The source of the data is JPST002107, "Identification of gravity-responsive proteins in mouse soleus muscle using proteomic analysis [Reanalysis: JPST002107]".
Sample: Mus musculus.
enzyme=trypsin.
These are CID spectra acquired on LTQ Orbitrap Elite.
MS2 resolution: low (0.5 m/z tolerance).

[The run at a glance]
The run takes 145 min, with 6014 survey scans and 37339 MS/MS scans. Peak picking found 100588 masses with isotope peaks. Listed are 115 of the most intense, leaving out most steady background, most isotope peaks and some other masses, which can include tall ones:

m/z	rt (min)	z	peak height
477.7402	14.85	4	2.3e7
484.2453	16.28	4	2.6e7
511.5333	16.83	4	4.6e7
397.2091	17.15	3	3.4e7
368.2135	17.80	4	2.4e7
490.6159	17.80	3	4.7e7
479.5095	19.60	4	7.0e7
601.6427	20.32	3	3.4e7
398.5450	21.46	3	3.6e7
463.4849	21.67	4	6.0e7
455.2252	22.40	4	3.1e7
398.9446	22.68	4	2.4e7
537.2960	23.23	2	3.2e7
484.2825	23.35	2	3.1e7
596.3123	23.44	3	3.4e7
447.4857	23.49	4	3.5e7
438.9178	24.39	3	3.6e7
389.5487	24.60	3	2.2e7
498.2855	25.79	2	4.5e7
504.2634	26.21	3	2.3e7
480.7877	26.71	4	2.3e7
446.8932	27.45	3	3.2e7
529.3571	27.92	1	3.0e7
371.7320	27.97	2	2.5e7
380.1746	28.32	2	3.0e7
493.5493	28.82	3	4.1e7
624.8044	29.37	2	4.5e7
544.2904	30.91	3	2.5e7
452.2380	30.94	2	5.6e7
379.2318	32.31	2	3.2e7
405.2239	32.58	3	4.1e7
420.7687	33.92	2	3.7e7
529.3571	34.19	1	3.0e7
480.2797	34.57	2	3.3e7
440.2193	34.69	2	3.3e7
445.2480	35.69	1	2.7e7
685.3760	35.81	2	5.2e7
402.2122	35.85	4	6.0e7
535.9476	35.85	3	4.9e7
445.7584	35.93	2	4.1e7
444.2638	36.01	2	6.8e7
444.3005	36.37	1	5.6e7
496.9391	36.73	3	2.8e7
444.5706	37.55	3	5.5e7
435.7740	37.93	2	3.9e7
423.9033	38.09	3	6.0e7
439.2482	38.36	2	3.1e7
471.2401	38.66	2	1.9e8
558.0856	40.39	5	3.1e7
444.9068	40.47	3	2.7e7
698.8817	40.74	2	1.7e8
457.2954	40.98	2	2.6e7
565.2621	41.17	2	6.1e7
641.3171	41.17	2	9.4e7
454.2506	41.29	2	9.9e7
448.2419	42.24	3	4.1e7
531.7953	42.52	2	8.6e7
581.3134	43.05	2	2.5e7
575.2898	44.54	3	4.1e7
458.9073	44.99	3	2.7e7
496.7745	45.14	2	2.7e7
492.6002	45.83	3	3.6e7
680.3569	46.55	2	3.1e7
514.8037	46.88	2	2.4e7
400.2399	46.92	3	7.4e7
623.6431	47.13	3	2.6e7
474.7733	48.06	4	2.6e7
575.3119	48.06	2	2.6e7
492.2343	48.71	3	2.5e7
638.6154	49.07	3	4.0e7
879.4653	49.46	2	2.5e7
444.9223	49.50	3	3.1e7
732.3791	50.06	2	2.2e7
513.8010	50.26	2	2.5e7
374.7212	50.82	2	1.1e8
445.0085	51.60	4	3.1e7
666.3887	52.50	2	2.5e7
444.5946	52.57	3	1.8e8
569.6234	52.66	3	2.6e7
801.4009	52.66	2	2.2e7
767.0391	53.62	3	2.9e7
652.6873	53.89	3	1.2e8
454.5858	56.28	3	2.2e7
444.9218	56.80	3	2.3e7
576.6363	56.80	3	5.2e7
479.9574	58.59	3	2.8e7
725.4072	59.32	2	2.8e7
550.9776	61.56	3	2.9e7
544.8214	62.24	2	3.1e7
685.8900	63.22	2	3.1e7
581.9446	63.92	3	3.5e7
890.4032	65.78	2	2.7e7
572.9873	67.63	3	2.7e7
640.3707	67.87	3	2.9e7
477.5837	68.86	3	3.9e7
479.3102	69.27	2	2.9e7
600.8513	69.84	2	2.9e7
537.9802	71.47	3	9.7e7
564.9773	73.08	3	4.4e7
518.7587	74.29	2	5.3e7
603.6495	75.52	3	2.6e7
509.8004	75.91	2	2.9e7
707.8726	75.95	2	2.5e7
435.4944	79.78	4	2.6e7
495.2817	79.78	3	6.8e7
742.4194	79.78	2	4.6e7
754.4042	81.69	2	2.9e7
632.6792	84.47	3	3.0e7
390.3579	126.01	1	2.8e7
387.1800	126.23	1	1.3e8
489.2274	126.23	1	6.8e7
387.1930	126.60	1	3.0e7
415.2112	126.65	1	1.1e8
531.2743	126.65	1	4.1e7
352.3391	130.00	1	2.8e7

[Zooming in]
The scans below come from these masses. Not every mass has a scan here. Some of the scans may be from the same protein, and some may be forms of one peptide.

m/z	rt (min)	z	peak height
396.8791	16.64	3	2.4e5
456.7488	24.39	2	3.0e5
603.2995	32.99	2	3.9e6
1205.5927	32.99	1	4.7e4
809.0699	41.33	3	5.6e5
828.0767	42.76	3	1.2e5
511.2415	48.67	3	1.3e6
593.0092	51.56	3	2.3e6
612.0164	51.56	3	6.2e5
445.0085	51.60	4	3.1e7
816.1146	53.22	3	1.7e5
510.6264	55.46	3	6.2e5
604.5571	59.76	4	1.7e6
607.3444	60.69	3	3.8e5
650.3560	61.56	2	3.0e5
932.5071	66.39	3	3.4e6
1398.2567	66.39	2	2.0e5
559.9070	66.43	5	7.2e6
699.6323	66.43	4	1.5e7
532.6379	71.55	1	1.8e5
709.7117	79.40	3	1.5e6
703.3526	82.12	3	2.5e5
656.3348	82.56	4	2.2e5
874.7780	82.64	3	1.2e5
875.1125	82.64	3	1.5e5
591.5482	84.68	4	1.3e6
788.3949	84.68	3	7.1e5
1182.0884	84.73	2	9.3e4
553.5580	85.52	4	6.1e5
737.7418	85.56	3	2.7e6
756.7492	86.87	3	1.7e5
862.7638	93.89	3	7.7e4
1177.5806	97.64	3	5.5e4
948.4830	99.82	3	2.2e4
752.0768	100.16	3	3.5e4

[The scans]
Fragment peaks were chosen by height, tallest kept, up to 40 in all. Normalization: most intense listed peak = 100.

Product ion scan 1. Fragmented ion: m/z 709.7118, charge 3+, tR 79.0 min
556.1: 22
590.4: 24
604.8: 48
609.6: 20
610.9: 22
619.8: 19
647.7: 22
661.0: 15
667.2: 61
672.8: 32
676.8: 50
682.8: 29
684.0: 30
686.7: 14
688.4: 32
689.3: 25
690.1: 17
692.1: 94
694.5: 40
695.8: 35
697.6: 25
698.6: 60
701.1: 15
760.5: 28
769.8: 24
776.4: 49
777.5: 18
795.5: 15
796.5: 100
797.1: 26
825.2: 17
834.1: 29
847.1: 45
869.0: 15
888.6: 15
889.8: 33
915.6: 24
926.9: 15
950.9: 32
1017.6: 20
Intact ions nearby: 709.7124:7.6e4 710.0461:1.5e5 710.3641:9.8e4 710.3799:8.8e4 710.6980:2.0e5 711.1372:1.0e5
Marked peaks:
y5 590.4
y6 +W 776.4
y7 +L 889.8
y8 +Q 1017.6
y11 2+ +DLV 672.8
y17 2+ 950.9
b11 2+ 556.1
b13 2+ +QL 676.8
b14 2+ +W 769.8
b16 2+ +QA 869.0
b17 2+ +D 926.9
y6 13C 777.5
Putative peptide: NLAGKTPTDLVQLWQADTR 99%

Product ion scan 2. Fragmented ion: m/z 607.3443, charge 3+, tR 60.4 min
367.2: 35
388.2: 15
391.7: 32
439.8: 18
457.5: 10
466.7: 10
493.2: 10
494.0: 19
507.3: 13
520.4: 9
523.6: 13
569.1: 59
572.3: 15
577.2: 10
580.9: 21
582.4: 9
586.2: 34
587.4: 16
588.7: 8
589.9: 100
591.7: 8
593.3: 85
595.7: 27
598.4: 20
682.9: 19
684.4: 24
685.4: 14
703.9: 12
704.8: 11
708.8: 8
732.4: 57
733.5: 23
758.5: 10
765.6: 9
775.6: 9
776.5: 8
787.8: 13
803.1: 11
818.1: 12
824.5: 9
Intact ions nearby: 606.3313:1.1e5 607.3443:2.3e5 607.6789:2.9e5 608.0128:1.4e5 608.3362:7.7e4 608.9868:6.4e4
Marked peaks:
y4 507.3
y6 +PQ 732.4
y9 2+ +PPL 520.4
y10 2+ +P 569.1
y12 2+ +K[+43.0058]V 703.9
y14 2+ +DI 818.1
b6 684.4
b7 2+ +P 391.7
b8 2+ +P 439.8
b11 2+ +PLP 593.3
b6 13C 685.4
y6 13C 733.5
Putative peptide: GQDIK[+43.0058]VPPPLPQFGRK 65%; [+43.0058]-GQDIKVPPPLPQFGRK 10%

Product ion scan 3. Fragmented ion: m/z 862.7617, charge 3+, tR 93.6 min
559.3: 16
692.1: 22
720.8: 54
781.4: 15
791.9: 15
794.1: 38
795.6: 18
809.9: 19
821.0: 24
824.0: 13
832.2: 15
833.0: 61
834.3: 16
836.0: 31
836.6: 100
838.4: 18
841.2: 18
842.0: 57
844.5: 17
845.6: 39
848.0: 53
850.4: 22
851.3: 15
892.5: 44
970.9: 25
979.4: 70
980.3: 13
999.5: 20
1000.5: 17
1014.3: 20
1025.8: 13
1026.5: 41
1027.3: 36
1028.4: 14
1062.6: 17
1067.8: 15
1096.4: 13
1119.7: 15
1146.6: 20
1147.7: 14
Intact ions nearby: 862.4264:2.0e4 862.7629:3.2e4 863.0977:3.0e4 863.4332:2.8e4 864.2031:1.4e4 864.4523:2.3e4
Marked peaks: nothing assigned
Putative peptide: none found

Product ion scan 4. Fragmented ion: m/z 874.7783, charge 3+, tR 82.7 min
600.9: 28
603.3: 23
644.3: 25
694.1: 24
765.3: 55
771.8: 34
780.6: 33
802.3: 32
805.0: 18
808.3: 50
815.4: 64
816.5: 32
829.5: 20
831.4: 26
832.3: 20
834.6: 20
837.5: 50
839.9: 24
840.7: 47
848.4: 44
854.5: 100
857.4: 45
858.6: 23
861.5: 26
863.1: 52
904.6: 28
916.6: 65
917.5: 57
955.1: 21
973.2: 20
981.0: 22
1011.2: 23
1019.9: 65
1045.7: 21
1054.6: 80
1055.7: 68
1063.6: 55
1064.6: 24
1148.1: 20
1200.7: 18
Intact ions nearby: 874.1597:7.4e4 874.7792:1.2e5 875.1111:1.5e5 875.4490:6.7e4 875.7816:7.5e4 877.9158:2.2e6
Marked peaks:
y5 603.3
y7 +PD 815.4
y8 +T 916.6
y9 +F 1063.6
y10 +H 1200.7
y10 2+ 600.9
y12 2+ +VS 694.1
y17 2+ 981.0
y18 2+ +F 1054.6
y20 3+ +GK 765.3
b8 861.5
b14 2+ 780.6
b16 2+ +FT 904.6
y11 2+ or b6-H2O 644.3
y14 2+ or y21 3+ 808.3
y18-H2O 2+ or y9-H2O 1045.7
y7 13C 816.5
y9 13C 1064.6
Putative peptide: LSEGKFQAFLDVSHFTPDEVTVR 99%

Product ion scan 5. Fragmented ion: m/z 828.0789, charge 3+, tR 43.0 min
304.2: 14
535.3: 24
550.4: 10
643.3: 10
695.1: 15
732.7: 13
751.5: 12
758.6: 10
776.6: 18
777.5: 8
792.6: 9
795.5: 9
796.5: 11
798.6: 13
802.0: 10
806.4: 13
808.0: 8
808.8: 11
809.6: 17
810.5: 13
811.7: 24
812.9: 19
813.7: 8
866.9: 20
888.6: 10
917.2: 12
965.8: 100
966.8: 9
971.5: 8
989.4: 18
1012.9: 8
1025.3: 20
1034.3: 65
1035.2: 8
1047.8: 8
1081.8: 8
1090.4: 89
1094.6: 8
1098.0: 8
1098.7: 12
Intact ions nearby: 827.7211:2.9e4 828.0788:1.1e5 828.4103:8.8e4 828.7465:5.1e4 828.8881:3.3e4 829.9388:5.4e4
Marked peaks:
y2 +ER 304.2
y7 888.6
y8 +T 989.4
y12 2+ 695.1
y16 2+ 917.2
y17 2+ +P 965.8
y18 2+ +H 1034.3
y19 3+ +K 732.7
b9 1094.6
b19 2+ 1090.4
y8-H2O 971.5
b4-H2O 535.3
y6 or b6 751.5
b15 2+ or y15 2+ 866.9
Putative peptide: [+57.0215]-VMKHPTDLDASKITHGQFDER 40%; VMK[+57.0215]HPTDLDASKITHGQFDER 15%; VM[+57.0215]KHPTDLDASKITHGQFDER 10%; VMKH[+57.0215]PTDLDASKITHGQFDER 5%

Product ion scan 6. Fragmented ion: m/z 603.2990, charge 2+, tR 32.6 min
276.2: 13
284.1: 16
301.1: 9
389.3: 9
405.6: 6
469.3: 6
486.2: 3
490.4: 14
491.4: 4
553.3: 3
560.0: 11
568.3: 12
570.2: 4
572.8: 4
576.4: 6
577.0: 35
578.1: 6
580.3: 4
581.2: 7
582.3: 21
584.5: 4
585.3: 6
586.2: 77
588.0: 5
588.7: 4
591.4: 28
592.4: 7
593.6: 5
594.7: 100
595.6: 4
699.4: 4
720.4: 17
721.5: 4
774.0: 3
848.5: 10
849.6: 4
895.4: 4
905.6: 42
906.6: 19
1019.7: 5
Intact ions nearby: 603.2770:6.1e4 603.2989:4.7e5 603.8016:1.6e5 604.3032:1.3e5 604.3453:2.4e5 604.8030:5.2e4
Marked peaks:
y2 +TR 276.2
y3 +L 389.3
y4 +T 490.4
y5 +T 591.4
y6 +E 720.4
y7 +Q 848.5
y8 +G 905.6
y9 +N 1019.7
b2 +WN 301.1
b4 +GQ 486.2
b2-NH3 284.1
b4-NH3 469.3
b6-NH3 699.4
parent-H2O 2+ 594.7
y4 13C 491.4
y5 13C 592.4
y6 13C 721.5
y7 13C 849.6
y8 13C 906.6
Putative peptide: WNGQETTLTR 99%

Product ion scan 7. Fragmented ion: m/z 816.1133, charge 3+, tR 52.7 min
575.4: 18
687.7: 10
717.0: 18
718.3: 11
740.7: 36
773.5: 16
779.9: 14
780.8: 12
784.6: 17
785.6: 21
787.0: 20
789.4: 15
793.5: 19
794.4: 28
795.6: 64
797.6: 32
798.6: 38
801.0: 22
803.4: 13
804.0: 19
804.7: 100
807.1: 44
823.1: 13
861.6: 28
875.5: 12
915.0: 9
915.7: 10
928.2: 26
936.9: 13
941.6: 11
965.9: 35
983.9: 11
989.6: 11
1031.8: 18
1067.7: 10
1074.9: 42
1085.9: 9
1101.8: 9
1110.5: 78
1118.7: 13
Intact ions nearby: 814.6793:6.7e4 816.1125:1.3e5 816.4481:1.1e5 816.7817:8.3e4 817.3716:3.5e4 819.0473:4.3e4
Marked peaks:
y5 575.4
y8 +NGD 861.6
y9 +K 989.6
y10 +E 1118.7
y16 2+ 915.0
y17 2+ +T 965.9
y19 2+ +SM 1074.9
y19 3+ 717.0
y20 2+ +A 1110.5
y20 3+ 740.7
b7 803.4
b14 2+ 793.5
b17 2+ +NGD 936.9
b14-H2O 2+ 784.6
Putative peptide: QVASMTK[+57.0215]PTTIIEKNGDTITIK 30%

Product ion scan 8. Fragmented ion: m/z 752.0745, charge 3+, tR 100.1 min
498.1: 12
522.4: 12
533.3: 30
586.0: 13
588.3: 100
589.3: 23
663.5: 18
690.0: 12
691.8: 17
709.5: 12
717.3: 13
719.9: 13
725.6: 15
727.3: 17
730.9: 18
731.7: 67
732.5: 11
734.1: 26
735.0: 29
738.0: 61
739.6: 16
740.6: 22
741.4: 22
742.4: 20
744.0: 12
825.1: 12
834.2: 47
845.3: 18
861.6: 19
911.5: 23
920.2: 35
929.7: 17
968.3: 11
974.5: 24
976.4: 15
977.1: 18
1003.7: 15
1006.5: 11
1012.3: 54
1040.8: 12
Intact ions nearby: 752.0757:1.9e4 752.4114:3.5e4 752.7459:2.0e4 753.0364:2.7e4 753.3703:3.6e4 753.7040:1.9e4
Marked peaks:
y6 588.3
b6 727.3
b13 2+ 691.8
b15 2+ +LK[+43.0058] 834.2
b17 2+ +GD 920.2
b19 2+ +LA 1012.3
y7-H2O 741.4
b10-H2O 2+ 533.3
b14-H2O 2+ 739.6
b15-H2O 2+ 825.1
b12 2+ or y13-H2O 2+ 663.5
b20 2+ or y20-H2O 2+ 1040.8
y6 13C 589.3
Putative peptide: REVENVAITALEGLK[+43.0058]GDLAGR 90%

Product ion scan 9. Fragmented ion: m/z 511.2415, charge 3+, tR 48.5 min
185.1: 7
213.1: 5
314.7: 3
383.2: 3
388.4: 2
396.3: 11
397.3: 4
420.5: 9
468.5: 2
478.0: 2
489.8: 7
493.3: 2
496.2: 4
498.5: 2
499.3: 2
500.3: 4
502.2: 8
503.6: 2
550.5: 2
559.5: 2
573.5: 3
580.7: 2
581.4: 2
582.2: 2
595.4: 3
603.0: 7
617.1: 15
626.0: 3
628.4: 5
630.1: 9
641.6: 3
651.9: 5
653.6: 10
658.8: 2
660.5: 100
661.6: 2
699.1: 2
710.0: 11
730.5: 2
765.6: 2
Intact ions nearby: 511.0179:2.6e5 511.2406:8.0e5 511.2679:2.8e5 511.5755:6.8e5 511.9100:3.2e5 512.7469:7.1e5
Marked peaks:
y8 2+ 559.5
y9 2+ +S 603.0
y10 2+ +D 660.5
y11 2+ +V 710.0
b2 +LV 213.1
y9-H2O 3+ 396.3
a2 185.1
Putative peptide: LVDSKNFDDYM[+57.0215]K 15%; LVDSK[+57.0215]NFDDYMK 15%

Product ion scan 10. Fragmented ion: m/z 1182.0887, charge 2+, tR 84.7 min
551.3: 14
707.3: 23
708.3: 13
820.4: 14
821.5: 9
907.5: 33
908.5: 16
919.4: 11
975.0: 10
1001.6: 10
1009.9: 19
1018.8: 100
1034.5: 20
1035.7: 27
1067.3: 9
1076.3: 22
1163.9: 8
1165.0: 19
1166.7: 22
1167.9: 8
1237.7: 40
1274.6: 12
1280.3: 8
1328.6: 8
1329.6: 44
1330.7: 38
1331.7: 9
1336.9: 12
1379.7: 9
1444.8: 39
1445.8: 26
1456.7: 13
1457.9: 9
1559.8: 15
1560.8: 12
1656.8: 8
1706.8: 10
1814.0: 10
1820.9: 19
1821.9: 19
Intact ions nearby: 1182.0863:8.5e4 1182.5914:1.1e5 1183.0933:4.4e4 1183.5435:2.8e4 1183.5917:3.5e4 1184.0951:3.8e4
Marked peaks:
y5 551.3
y7 +GV 707.3
y8 +L 820.4
y9 +S 907.5
y10 +K 1035.7
y11 +M 1166.7
y12 +Y 1329.6
y13 +D 1444.8
y14 +D 1559.8
y15 +F 1706.8
y16 +N 1820.9
y17 2+ +K 975.0
y18 2+ +S 1018.8
y19 2+ +D 1076.3
b8 919.4
b9 +D 1034.5
b11 +YM 1328.6
b12 +K 1456.7
b14 +SL 1656.8
y7 13C 708.3
y8 13C 821.5
y9 13C 908.5
y12 13C 1330.7
y13 13C 1445.8
b12 13C 1457.9
y14 13C 1560.8
y16 13C 1821.9
Putative peptide: LVDSKNFDDYMKSLGVGFATR 99%

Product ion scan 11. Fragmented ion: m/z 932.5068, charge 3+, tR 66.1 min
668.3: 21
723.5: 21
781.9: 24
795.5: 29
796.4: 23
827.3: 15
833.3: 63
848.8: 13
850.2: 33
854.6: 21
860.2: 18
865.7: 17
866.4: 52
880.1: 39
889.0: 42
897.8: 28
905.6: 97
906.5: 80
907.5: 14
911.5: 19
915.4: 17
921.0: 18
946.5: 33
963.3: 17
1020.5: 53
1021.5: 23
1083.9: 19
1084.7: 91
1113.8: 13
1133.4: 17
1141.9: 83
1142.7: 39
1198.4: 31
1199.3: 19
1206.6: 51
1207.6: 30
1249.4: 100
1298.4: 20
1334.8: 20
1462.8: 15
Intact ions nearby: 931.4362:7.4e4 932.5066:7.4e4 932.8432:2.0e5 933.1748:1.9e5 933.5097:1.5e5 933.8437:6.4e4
Marked peaks:
y8 905.6
y9 +N[+0.9840] 1020.5
y10 +W 1206.6
y11 +K 1334.8
y12 +Q 1462.8
y13 2+ +V 781.9
y14 2+ +H 850.2
y16 2+ +LI 963.3
y19 2+ +GGK 1083.9
y20 2+ +D 1141.9
y21 2+ +L 1198.4
y22 3+ +T 833.3
y23 2+ +V 1298.4
b15 2+ 795.5
b17 2+ +WN[+0.9840] 946.5
b9-NH3 854.6
y9 13C 1021.5
y10 13C 1207.6
Putative peptide: SLVTLDGGKLIHVQKWN[+0.9840]GQETTLTR 98%

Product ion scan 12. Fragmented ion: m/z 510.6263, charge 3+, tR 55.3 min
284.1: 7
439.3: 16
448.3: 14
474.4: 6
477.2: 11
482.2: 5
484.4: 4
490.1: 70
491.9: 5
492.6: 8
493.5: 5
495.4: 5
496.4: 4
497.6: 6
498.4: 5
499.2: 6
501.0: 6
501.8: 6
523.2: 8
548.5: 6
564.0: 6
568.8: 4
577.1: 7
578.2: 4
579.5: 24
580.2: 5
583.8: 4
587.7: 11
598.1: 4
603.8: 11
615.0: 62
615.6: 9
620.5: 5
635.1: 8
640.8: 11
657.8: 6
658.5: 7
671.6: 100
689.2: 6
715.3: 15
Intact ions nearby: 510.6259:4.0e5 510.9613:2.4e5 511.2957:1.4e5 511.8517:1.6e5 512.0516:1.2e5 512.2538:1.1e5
Marked peaks:
y9 2+ 579.5
y10 2+ +A 615.0
y11 2+ +I 671.6
y11 3+ 448.3
y12 3+ +S 477.2
b3-H2O 284.1
y5 or y12 2+ 715.3
Putative peptide: TSIAIDTIINQK[+57.0215]R 50%; TSIAID[+57.0215]TIINQKR 20%

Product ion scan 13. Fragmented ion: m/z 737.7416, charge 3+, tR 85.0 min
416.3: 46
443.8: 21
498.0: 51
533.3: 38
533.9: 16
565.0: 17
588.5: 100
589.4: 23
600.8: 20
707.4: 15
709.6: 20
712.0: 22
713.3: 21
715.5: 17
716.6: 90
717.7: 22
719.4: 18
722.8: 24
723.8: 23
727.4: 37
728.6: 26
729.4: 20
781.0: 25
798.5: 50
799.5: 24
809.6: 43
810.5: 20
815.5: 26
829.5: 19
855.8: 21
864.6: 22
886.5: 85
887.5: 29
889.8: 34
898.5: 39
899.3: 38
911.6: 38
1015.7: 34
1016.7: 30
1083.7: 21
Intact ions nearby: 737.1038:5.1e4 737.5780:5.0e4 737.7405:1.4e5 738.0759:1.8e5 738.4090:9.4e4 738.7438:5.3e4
Compared with scan 8, the neutral mass is about 43.00 Da lighter. The peaks in common include that scan's b6 and y6. Moved by the same mass, divided by the ion's charge: scan 8's b17 2+ to 898.5.
Marked peaks:
y4 416.3
y6 +GD 588.5
y7 +K 716.6
y8 +L 829.5
y9 +G 886.5
y9 2+ 443.8
y10 +E 1015.7
y11 2+ +L 565.0
y12 2+ +A 600.8
y14 2+ +IT 707.4
b6 727.4
b7 +A 798.5
b8 +I 911.6
b10 +TA 1083.7
b17 2+ 898.5
y6 13C 589.4
y7 13C 717.7
b7 13C 799.5
y9 13C 887.5
Putative peptide: REVENVAITALEGLKGDLAGR 99%

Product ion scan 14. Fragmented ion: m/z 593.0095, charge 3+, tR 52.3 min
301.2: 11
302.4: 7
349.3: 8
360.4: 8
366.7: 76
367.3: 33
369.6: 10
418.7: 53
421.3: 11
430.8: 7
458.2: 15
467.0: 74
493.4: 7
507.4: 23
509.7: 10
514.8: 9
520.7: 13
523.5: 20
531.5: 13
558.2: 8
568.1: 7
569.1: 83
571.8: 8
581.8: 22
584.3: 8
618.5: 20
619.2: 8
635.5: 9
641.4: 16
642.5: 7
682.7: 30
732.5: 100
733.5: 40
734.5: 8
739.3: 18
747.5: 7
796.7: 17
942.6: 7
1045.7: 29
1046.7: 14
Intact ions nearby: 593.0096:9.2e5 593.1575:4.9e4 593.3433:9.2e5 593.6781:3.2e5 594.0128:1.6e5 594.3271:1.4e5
Marked peaks:
y3 +GRK 360.4
y4 +F 507.4
y5 +Q 635.5
y6 +P 732.5
y6 2+ 366.7
y8 +PL 942.6
y9 2+ +P 520.7
y10 2+ +P 569.1
y11 2+ +V 618.5
y12 2+ +K 682.7
y13 2+ +I 739.3
y13 3+ 493.4
y14 2+ +D 796.7
y14 3+ 531.5
b3 +GQD 301.2
b6 +IKV 641.4
b8 2+ +PP 418.7
b9 2+ +P 467.0
b10 +L 1045.7
b10 2+ 523.5
b11 2+ +P 571.8
b6 13C 642.5
y6 13C 733.5
b10 13C 1046.7
Putative peptide: GQDIKVPPPLPQFGRK 99%

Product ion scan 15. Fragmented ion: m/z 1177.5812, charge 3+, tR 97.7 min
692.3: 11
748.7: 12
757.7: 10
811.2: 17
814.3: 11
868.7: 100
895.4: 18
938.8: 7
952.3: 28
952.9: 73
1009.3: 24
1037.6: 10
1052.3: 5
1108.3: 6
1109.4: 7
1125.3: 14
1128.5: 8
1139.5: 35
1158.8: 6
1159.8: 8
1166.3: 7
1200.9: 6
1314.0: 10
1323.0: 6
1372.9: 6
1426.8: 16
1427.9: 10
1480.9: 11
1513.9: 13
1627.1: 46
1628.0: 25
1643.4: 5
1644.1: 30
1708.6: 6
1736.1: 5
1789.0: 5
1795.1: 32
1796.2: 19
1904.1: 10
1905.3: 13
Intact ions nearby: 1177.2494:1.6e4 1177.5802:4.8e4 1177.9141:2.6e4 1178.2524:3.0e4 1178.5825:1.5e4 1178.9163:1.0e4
Marked peaks:
y12 1426.8
y15 +PPD 1736.1
y15 2+ 868.7
y17 +PA 1904.1
y17 2+ 952.9
y18 2+ +L 1009.3
y20 2+ +SL 1109.4
b9 1037.6
b11 +YI 1314.0
b13 +SL 1513.9
b13 2+ 757.7
b14 +L 1627.1
b14 2+ 814.3
b16 +PA 1795.1
b29 2+ 1643.4
y16-H2O 1789.0
b13-H2O 2+ 748.7
a12 1372.9
y12 13C 1427.9
b14 13C 1628.0
b16 13C 1796.2
Putative peptide: HLDTEVNEVYISLLPAPPDPEEEEEIARVEP at M+1 40%

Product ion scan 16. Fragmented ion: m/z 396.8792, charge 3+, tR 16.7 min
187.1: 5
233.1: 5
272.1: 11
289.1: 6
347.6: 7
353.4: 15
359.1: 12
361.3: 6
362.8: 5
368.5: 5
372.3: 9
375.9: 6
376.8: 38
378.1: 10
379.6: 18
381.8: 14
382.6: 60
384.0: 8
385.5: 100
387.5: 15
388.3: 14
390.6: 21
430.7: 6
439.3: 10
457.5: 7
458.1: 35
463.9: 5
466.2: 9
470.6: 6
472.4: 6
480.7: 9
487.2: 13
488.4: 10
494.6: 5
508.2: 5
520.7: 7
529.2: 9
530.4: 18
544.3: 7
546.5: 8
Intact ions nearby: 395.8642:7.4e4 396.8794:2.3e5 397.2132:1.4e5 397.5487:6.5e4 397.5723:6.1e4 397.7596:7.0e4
Marked peaks:
y9 2+ 466.2
b3 +QET 359.1
y3-NH3 372.3
Putative peptide: QETEGVGVITR 65%; EVTTTKASHSK 15%

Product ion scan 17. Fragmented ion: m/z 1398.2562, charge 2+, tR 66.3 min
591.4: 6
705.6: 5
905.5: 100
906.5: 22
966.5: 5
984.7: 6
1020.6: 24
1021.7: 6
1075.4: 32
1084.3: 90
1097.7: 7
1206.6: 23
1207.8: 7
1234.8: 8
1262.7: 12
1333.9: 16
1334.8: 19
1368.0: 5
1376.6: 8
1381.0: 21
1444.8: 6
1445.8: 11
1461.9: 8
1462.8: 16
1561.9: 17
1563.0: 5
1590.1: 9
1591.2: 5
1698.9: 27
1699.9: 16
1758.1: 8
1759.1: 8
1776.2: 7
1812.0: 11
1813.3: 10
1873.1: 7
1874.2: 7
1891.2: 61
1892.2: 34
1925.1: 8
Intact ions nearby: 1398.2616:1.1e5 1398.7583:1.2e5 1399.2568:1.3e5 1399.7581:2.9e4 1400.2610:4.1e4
Same neutral mass as scan 11, at another charge and at about the same time. Recurring here: that scan's y8, y9, y10, y11, y12 and y19 2+.
Marked peaks:
y5 591.4
y8 +GQE 905.5
y9 +N[+0.9840] 1020.6
y10 +W 1206.6
y11 +K 1334.8
y12 +Q 1462.8
y13 +V 1561.9
y14 +H 1698.9
y15 +I 1812.0
y16 +L 1925.1
y19 2+ +GGK 1084.3
b10 984.7
b11 +I 1097.7
b12 +H 1234.8
b13 +V 1333.9
b14 +Q 1461.9
b15 +K 1590.1
b16 +W 1776.2
b17 +N[+0.9840] 1891.2
y12-H2O 1444.8
y12-NH3 1445.8
y19-H2O 2+ 1075.4
b16-H2O 1758.1
b17-H2O 1873.1
y8 13C 906.5
y9 13C 1021.7
y13 13C 1563.0
b15 13C 1591.2
y14 13C 1699.9
b17 13C 1892.2
Putative peptide: SLVTLDGGKLIHVQKWN[+0.9840]GQETTLTR 90%

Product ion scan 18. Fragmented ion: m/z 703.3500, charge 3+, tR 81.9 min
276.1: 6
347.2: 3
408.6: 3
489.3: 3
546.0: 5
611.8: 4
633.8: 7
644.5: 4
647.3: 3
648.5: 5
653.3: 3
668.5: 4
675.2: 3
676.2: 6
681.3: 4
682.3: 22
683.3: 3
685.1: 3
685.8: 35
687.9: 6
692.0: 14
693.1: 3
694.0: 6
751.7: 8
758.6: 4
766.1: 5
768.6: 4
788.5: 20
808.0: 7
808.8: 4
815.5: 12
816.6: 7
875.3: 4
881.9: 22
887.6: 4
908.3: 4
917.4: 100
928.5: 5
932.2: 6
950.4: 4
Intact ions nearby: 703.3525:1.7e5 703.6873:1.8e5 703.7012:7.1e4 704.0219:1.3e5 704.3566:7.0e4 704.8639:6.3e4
Compared with scan 4, the neutral mass is about 514.28 Da lighter. Recurring here: scan 4's y7 and y12 2+. Shifted by that mass, divided by the ion's charge: scan 4's b8 to 347.2 (b3 here), b16 2+ to 647.3 (b11 2+ here).
Marked peaks:
y7 815.5
y11 2+ 644.5
y12 2+ +V 694.0
y13 2+ +D 751.7
y14 2+ +L 808.0
y15 2+ +F 881.9
y16 2+ +A 917.4
b2 +FQ 276.1
b3 +A 347.2
b11 2+ 647.3
y7 13C 816.6
Putative peptide: FQAFLDVSHFTPDEVTVR 90%

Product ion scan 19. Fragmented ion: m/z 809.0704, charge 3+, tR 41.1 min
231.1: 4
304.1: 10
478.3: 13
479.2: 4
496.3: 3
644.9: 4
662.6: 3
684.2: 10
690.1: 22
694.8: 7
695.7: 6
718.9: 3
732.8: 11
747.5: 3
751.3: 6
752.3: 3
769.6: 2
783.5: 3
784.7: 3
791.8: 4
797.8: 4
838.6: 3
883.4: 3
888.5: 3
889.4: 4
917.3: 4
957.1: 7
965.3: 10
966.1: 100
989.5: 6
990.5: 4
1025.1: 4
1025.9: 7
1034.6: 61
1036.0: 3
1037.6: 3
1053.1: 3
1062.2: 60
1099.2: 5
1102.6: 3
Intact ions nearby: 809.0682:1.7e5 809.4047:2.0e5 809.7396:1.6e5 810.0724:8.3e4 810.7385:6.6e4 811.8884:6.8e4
Marked peaks:
y2 +ER 304.1
y6 751.3
y7 +H 888.5
y8 +T 989.5
y9 +I 1102.6
y12 2+ +ASK 694.8
y17 2+ 965.3
y18 3+ +H 690.1
y19 3+ +K 732.8
b2 +VM 231.1
b4 +KH 496.3
b9 1037.6
b12 2+ +ASK 662.6
b13 2+ +I 718.9
b14 2+ +T 769.6
b4-H2O 478.3
y18-NH3 3+ or y18-H2O 3+ 684.2
y8 13C 990.5
Putative peptide: VMKHPTDLDASKITHGQFDER 99%

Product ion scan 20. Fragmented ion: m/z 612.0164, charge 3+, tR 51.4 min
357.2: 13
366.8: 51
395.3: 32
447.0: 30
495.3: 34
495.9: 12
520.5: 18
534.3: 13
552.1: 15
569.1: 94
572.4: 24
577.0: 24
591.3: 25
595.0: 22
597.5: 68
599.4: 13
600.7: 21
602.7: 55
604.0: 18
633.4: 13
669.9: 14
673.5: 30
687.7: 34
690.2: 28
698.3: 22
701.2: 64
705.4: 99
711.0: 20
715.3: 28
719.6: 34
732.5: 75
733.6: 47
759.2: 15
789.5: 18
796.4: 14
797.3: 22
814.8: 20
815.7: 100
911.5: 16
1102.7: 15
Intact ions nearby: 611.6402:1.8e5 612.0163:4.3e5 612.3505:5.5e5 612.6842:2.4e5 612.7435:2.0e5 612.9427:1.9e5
Marked peaks:
y6 732.5
y6 2+ 366.8
y9 2+ +PPL 520.5
y10 2+ +P 569.1
y14 2+ 796.4
b5 599.4
b6 +V 698.3
b8 2+ +PP 447.0
b9 2+ +P 495.3
b10 +L 1102.7
b10 2+ 552.1
b11 2+ +P 600.7
y6 13C 733.6
Putative peptide: [+57.0215]-GQDIKVPPPLPQFGRK 40%; GQDIK[+57.0215]VPPPLPQFGRK 30%

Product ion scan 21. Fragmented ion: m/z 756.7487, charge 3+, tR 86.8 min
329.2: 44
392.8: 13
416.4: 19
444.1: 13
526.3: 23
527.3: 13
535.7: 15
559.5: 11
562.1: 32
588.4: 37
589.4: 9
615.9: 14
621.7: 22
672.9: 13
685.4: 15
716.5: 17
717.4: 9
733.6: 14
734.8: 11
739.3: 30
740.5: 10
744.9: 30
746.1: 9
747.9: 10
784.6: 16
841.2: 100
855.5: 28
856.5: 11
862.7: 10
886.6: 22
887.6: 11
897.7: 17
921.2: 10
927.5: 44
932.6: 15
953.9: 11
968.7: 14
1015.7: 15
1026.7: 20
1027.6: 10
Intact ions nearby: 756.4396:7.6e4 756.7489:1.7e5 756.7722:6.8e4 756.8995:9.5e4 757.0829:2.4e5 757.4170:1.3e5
Compared with scan 13, the neutral mass is about 57.02 Da heavier. Shared peaks include scan 13's y4, y6, y7, y9, y9 2+ and y10. Moved by the same mass, divided by the ion's charge: scan 13's b6 to 784.6, b7 to 855.5, b8 to 968.7, b17 2+ to 927.5.
Marked peaks:
y4 416.4
y6 +GD 588.4
y7 +K 716.5
y9 +GL 886.6
y9 2+ 444.1
y10 +E 1015.7
b5 685.4
b6 +V 784.6
b6 2+ 392.8
b7 +A 855.5
b8 +I 968.7
b9 2+ +T 535.7
b15 2+ 841.2
b17 2+ +GD 927.5
b10-H2O 2+ 562.1
y6 13C 589.4
y7 13C 717.4
b7 13C 856.5
y9 13C 887.6
Putative peptide: [+57.0215]-REVENVAITALEGLKGDLAGR 50%; RE[+57.0215]VENVAITALEGLKGDLAGR 15%; REVE[+57.0215]NVAITALEGLKGDLAGR 15%

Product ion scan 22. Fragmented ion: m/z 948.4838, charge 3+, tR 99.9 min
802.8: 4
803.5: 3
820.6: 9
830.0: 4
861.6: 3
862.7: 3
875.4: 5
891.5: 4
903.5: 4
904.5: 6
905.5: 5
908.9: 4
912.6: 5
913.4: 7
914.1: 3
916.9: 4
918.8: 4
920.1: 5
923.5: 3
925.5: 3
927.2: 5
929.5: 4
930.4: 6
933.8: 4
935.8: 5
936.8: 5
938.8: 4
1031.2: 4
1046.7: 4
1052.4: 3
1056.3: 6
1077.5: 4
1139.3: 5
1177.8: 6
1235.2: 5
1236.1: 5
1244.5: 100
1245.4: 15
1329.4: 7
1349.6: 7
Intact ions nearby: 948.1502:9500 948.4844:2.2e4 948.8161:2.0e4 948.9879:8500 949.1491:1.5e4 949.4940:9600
Marked peaks:
y8 923.5
y22 2+ 1244.5
b16-H2O 2+ or y14-H2O 2+ 820.6
Putative peptide: NAGLPLSTTSNEAC[+57.0215]KLFDATLTQYVK at M+1 55%

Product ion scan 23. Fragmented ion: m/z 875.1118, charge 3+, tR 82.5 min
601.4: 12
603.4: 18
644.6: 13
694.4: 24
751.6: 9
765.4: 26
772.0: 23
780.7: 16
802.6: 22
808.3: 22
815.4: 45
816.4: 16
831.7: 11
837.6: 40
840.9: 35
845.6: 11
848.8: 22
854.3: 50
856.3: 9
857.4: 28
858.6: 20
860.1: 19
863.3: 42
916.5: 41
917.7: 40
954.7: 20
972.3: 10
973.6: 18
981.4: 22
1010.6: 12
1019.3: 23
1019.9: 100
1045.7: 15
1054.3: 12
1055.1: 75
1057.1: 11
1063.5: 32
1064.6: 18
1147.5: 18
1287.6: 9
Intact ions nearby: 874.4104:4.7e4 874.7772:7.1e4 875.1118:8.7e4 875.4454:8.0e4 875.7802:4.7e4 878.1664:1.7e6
Marked peaks:
y5 603.4
y7 +PD 815.4
y8 +T 916.5
y9 +F 1063.5
y11 +SH 1287.6
y11 2+ 644.6
y12 2+ +V 694.4
y13 2+ +D 751.6
y17 2+ 981.4
y20 2+ +GKF 1147.5
y20 3+ 765.4
b14 2+ 780.7
b15 2+ +F 854.3
b18 2+ +TPD 1010.6
y21 3+ or y14 2+ 808.3
y7 13C 816.4
y9 13C 1064.6
Putative peptide: LSEGKFQAFLDVSHFTPDEVTVR at M+1 60%; LSEGKFQ[+0.9840]AFLDVSHFTPDEVTVR 5%

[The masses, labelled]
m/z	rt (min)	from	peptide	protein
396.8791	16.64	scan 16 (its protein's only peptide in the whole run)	QETEGVGVITR (uncertain)	Lcor, if the peptide is right (rests on one peptide)
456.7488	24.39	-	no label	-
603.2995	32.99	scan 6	WNGQETTLTR	Fabp3
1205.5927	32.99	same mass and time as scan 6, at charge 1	WNGQETTLTR	Fabp3
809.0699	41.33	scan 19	VMKHPTDLDASKITHGQFDER	Ckmt2
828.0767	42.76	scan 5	[+57.0215]-VMKHPTDLDASKITHGQFDER (only a guess)	Ckmt2, if the peptide is right
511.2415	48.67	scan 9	LVDSKNFDDYM[+57.0215]K (only a guess)	Fabp3, if the peptide is right
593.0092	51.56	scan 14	GQDIKVPPPLPQFGRK	Ckmt2
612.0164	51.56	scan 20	[+57.0215]-GQDIKVPPPLPQFGRK (only a guess)	Ckmt2, if the peptide is right
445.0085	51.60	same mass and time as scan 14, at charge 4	GQDIKVPPPLPQFGRK	Ckmt2
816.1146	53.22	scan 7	QVASMTK[+57.0215]PTTIIEKNGDTITIK (only a guess)	Fabp3, if the peptide is right
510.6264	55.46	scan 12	TSIAIDTIINQK[+57.0215]R (uncertain)	Atp5f1a, if the peptide is right
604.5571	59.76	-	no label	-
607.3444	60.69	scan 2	GQDIK[+43.0058]VPPPLPQFGRK (uncertain)	Ckmt2, if the peptide is right
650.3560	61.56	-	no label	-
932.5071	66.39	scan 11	SLVTLDGGKLIHVQKWN[+0.9840]GQETTLTR	Fabp3
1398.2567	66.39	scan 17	SLVTLDGGKLIHVQKWN[+0.9840]GQETTLTR	Fabp3
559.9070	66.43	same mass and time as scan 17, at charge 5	SLVTLDGGKLIHVQKWN[+0.9840]GQETTLTR	Fabp3
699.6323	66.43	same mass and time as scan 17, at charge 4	SLVTLDGGKLIHVQKWN[+0.9840]GQETTLTR	Fabp3
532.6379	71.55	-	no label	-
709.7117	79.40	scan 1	NLAGKTPTDLVQLWQADTR	Ankrd2
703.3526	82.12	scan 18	FQAFLDVSHFTPDEVTVR	Hspb2
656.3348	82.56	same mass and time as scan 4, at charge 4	LSEGKFQAFLDVSHFTPDEVTVR	Hspb2
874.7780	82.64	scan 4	LSEGKFQAFLDVSHFTPDEVTVR	Hspb2
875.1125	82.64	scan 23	LSEGKFQAFLDVSHFTPDEVTVR at M+1 (uncertain)	Hspb2, if the peptide is right
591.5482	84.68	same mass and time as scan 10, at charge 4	LVDSKNFDDYMKSLGVGFATR	Fabp3
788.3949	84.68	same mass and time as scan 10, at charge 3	LVDSKNFDDYMKSLGVGFATR	Fabp3
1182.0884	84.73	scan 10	LVDSKNFDDYMKSLGVGFATR	Fabp3
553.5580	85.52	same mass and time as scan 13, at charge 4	REVENVAITALEGLKGDLAGR	Ckmt2
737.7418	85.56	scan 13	REVENVAITALEGLKGDLAGR	Ckmt2
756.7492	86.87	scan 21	[+57.0215]-REVENVAITALEGLKGDLAGR (uncertain)	Ckmt2, if the peptide is right
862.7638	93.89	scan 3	no label	-
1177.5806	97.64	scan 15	HLDTEVNEVYISLLPAPPDPEEEEEIARVEP at M+1 (only a guess)	Hspb2, if the peptide is right
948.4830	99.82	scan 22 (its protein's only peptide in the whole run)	NAGLPLSTTSNEAC[+57.0215]KLFDATLTQYVK at M+1 (uncertain)	Ttc38, if the peptide is right (rests on one peptide)
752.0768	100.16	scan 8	REVENVAITALEGLK[+43.0058]GDLAGR	Ckmt2

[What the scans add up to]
- Scans 4 and 18: 2 peptides of Heat shock protein beta-2 (Hspb2, Q99PR8). These scans cover residues 69-91 of its 182 residues. Scans 15 and 23 may belong here too.
- Scans 6, 10, 11 and 17: 3 peptides of Fatty acid-binding protein, heart (Fabp3, P11404). These scans cover residues 11-31 and 83-107 of its 133 residues. Scans 7 and 9 may belong here too.
- Scans 8, 13, 14 and 19: 3 peptides of Creatine kinase S-type, mitochondrial (Ckmt2, Q6P8J7). These scans cover residues 138-158, 186-206 and 404-419 of its 419 residues. Scans 2, 5, 20 and 21 may belong here too.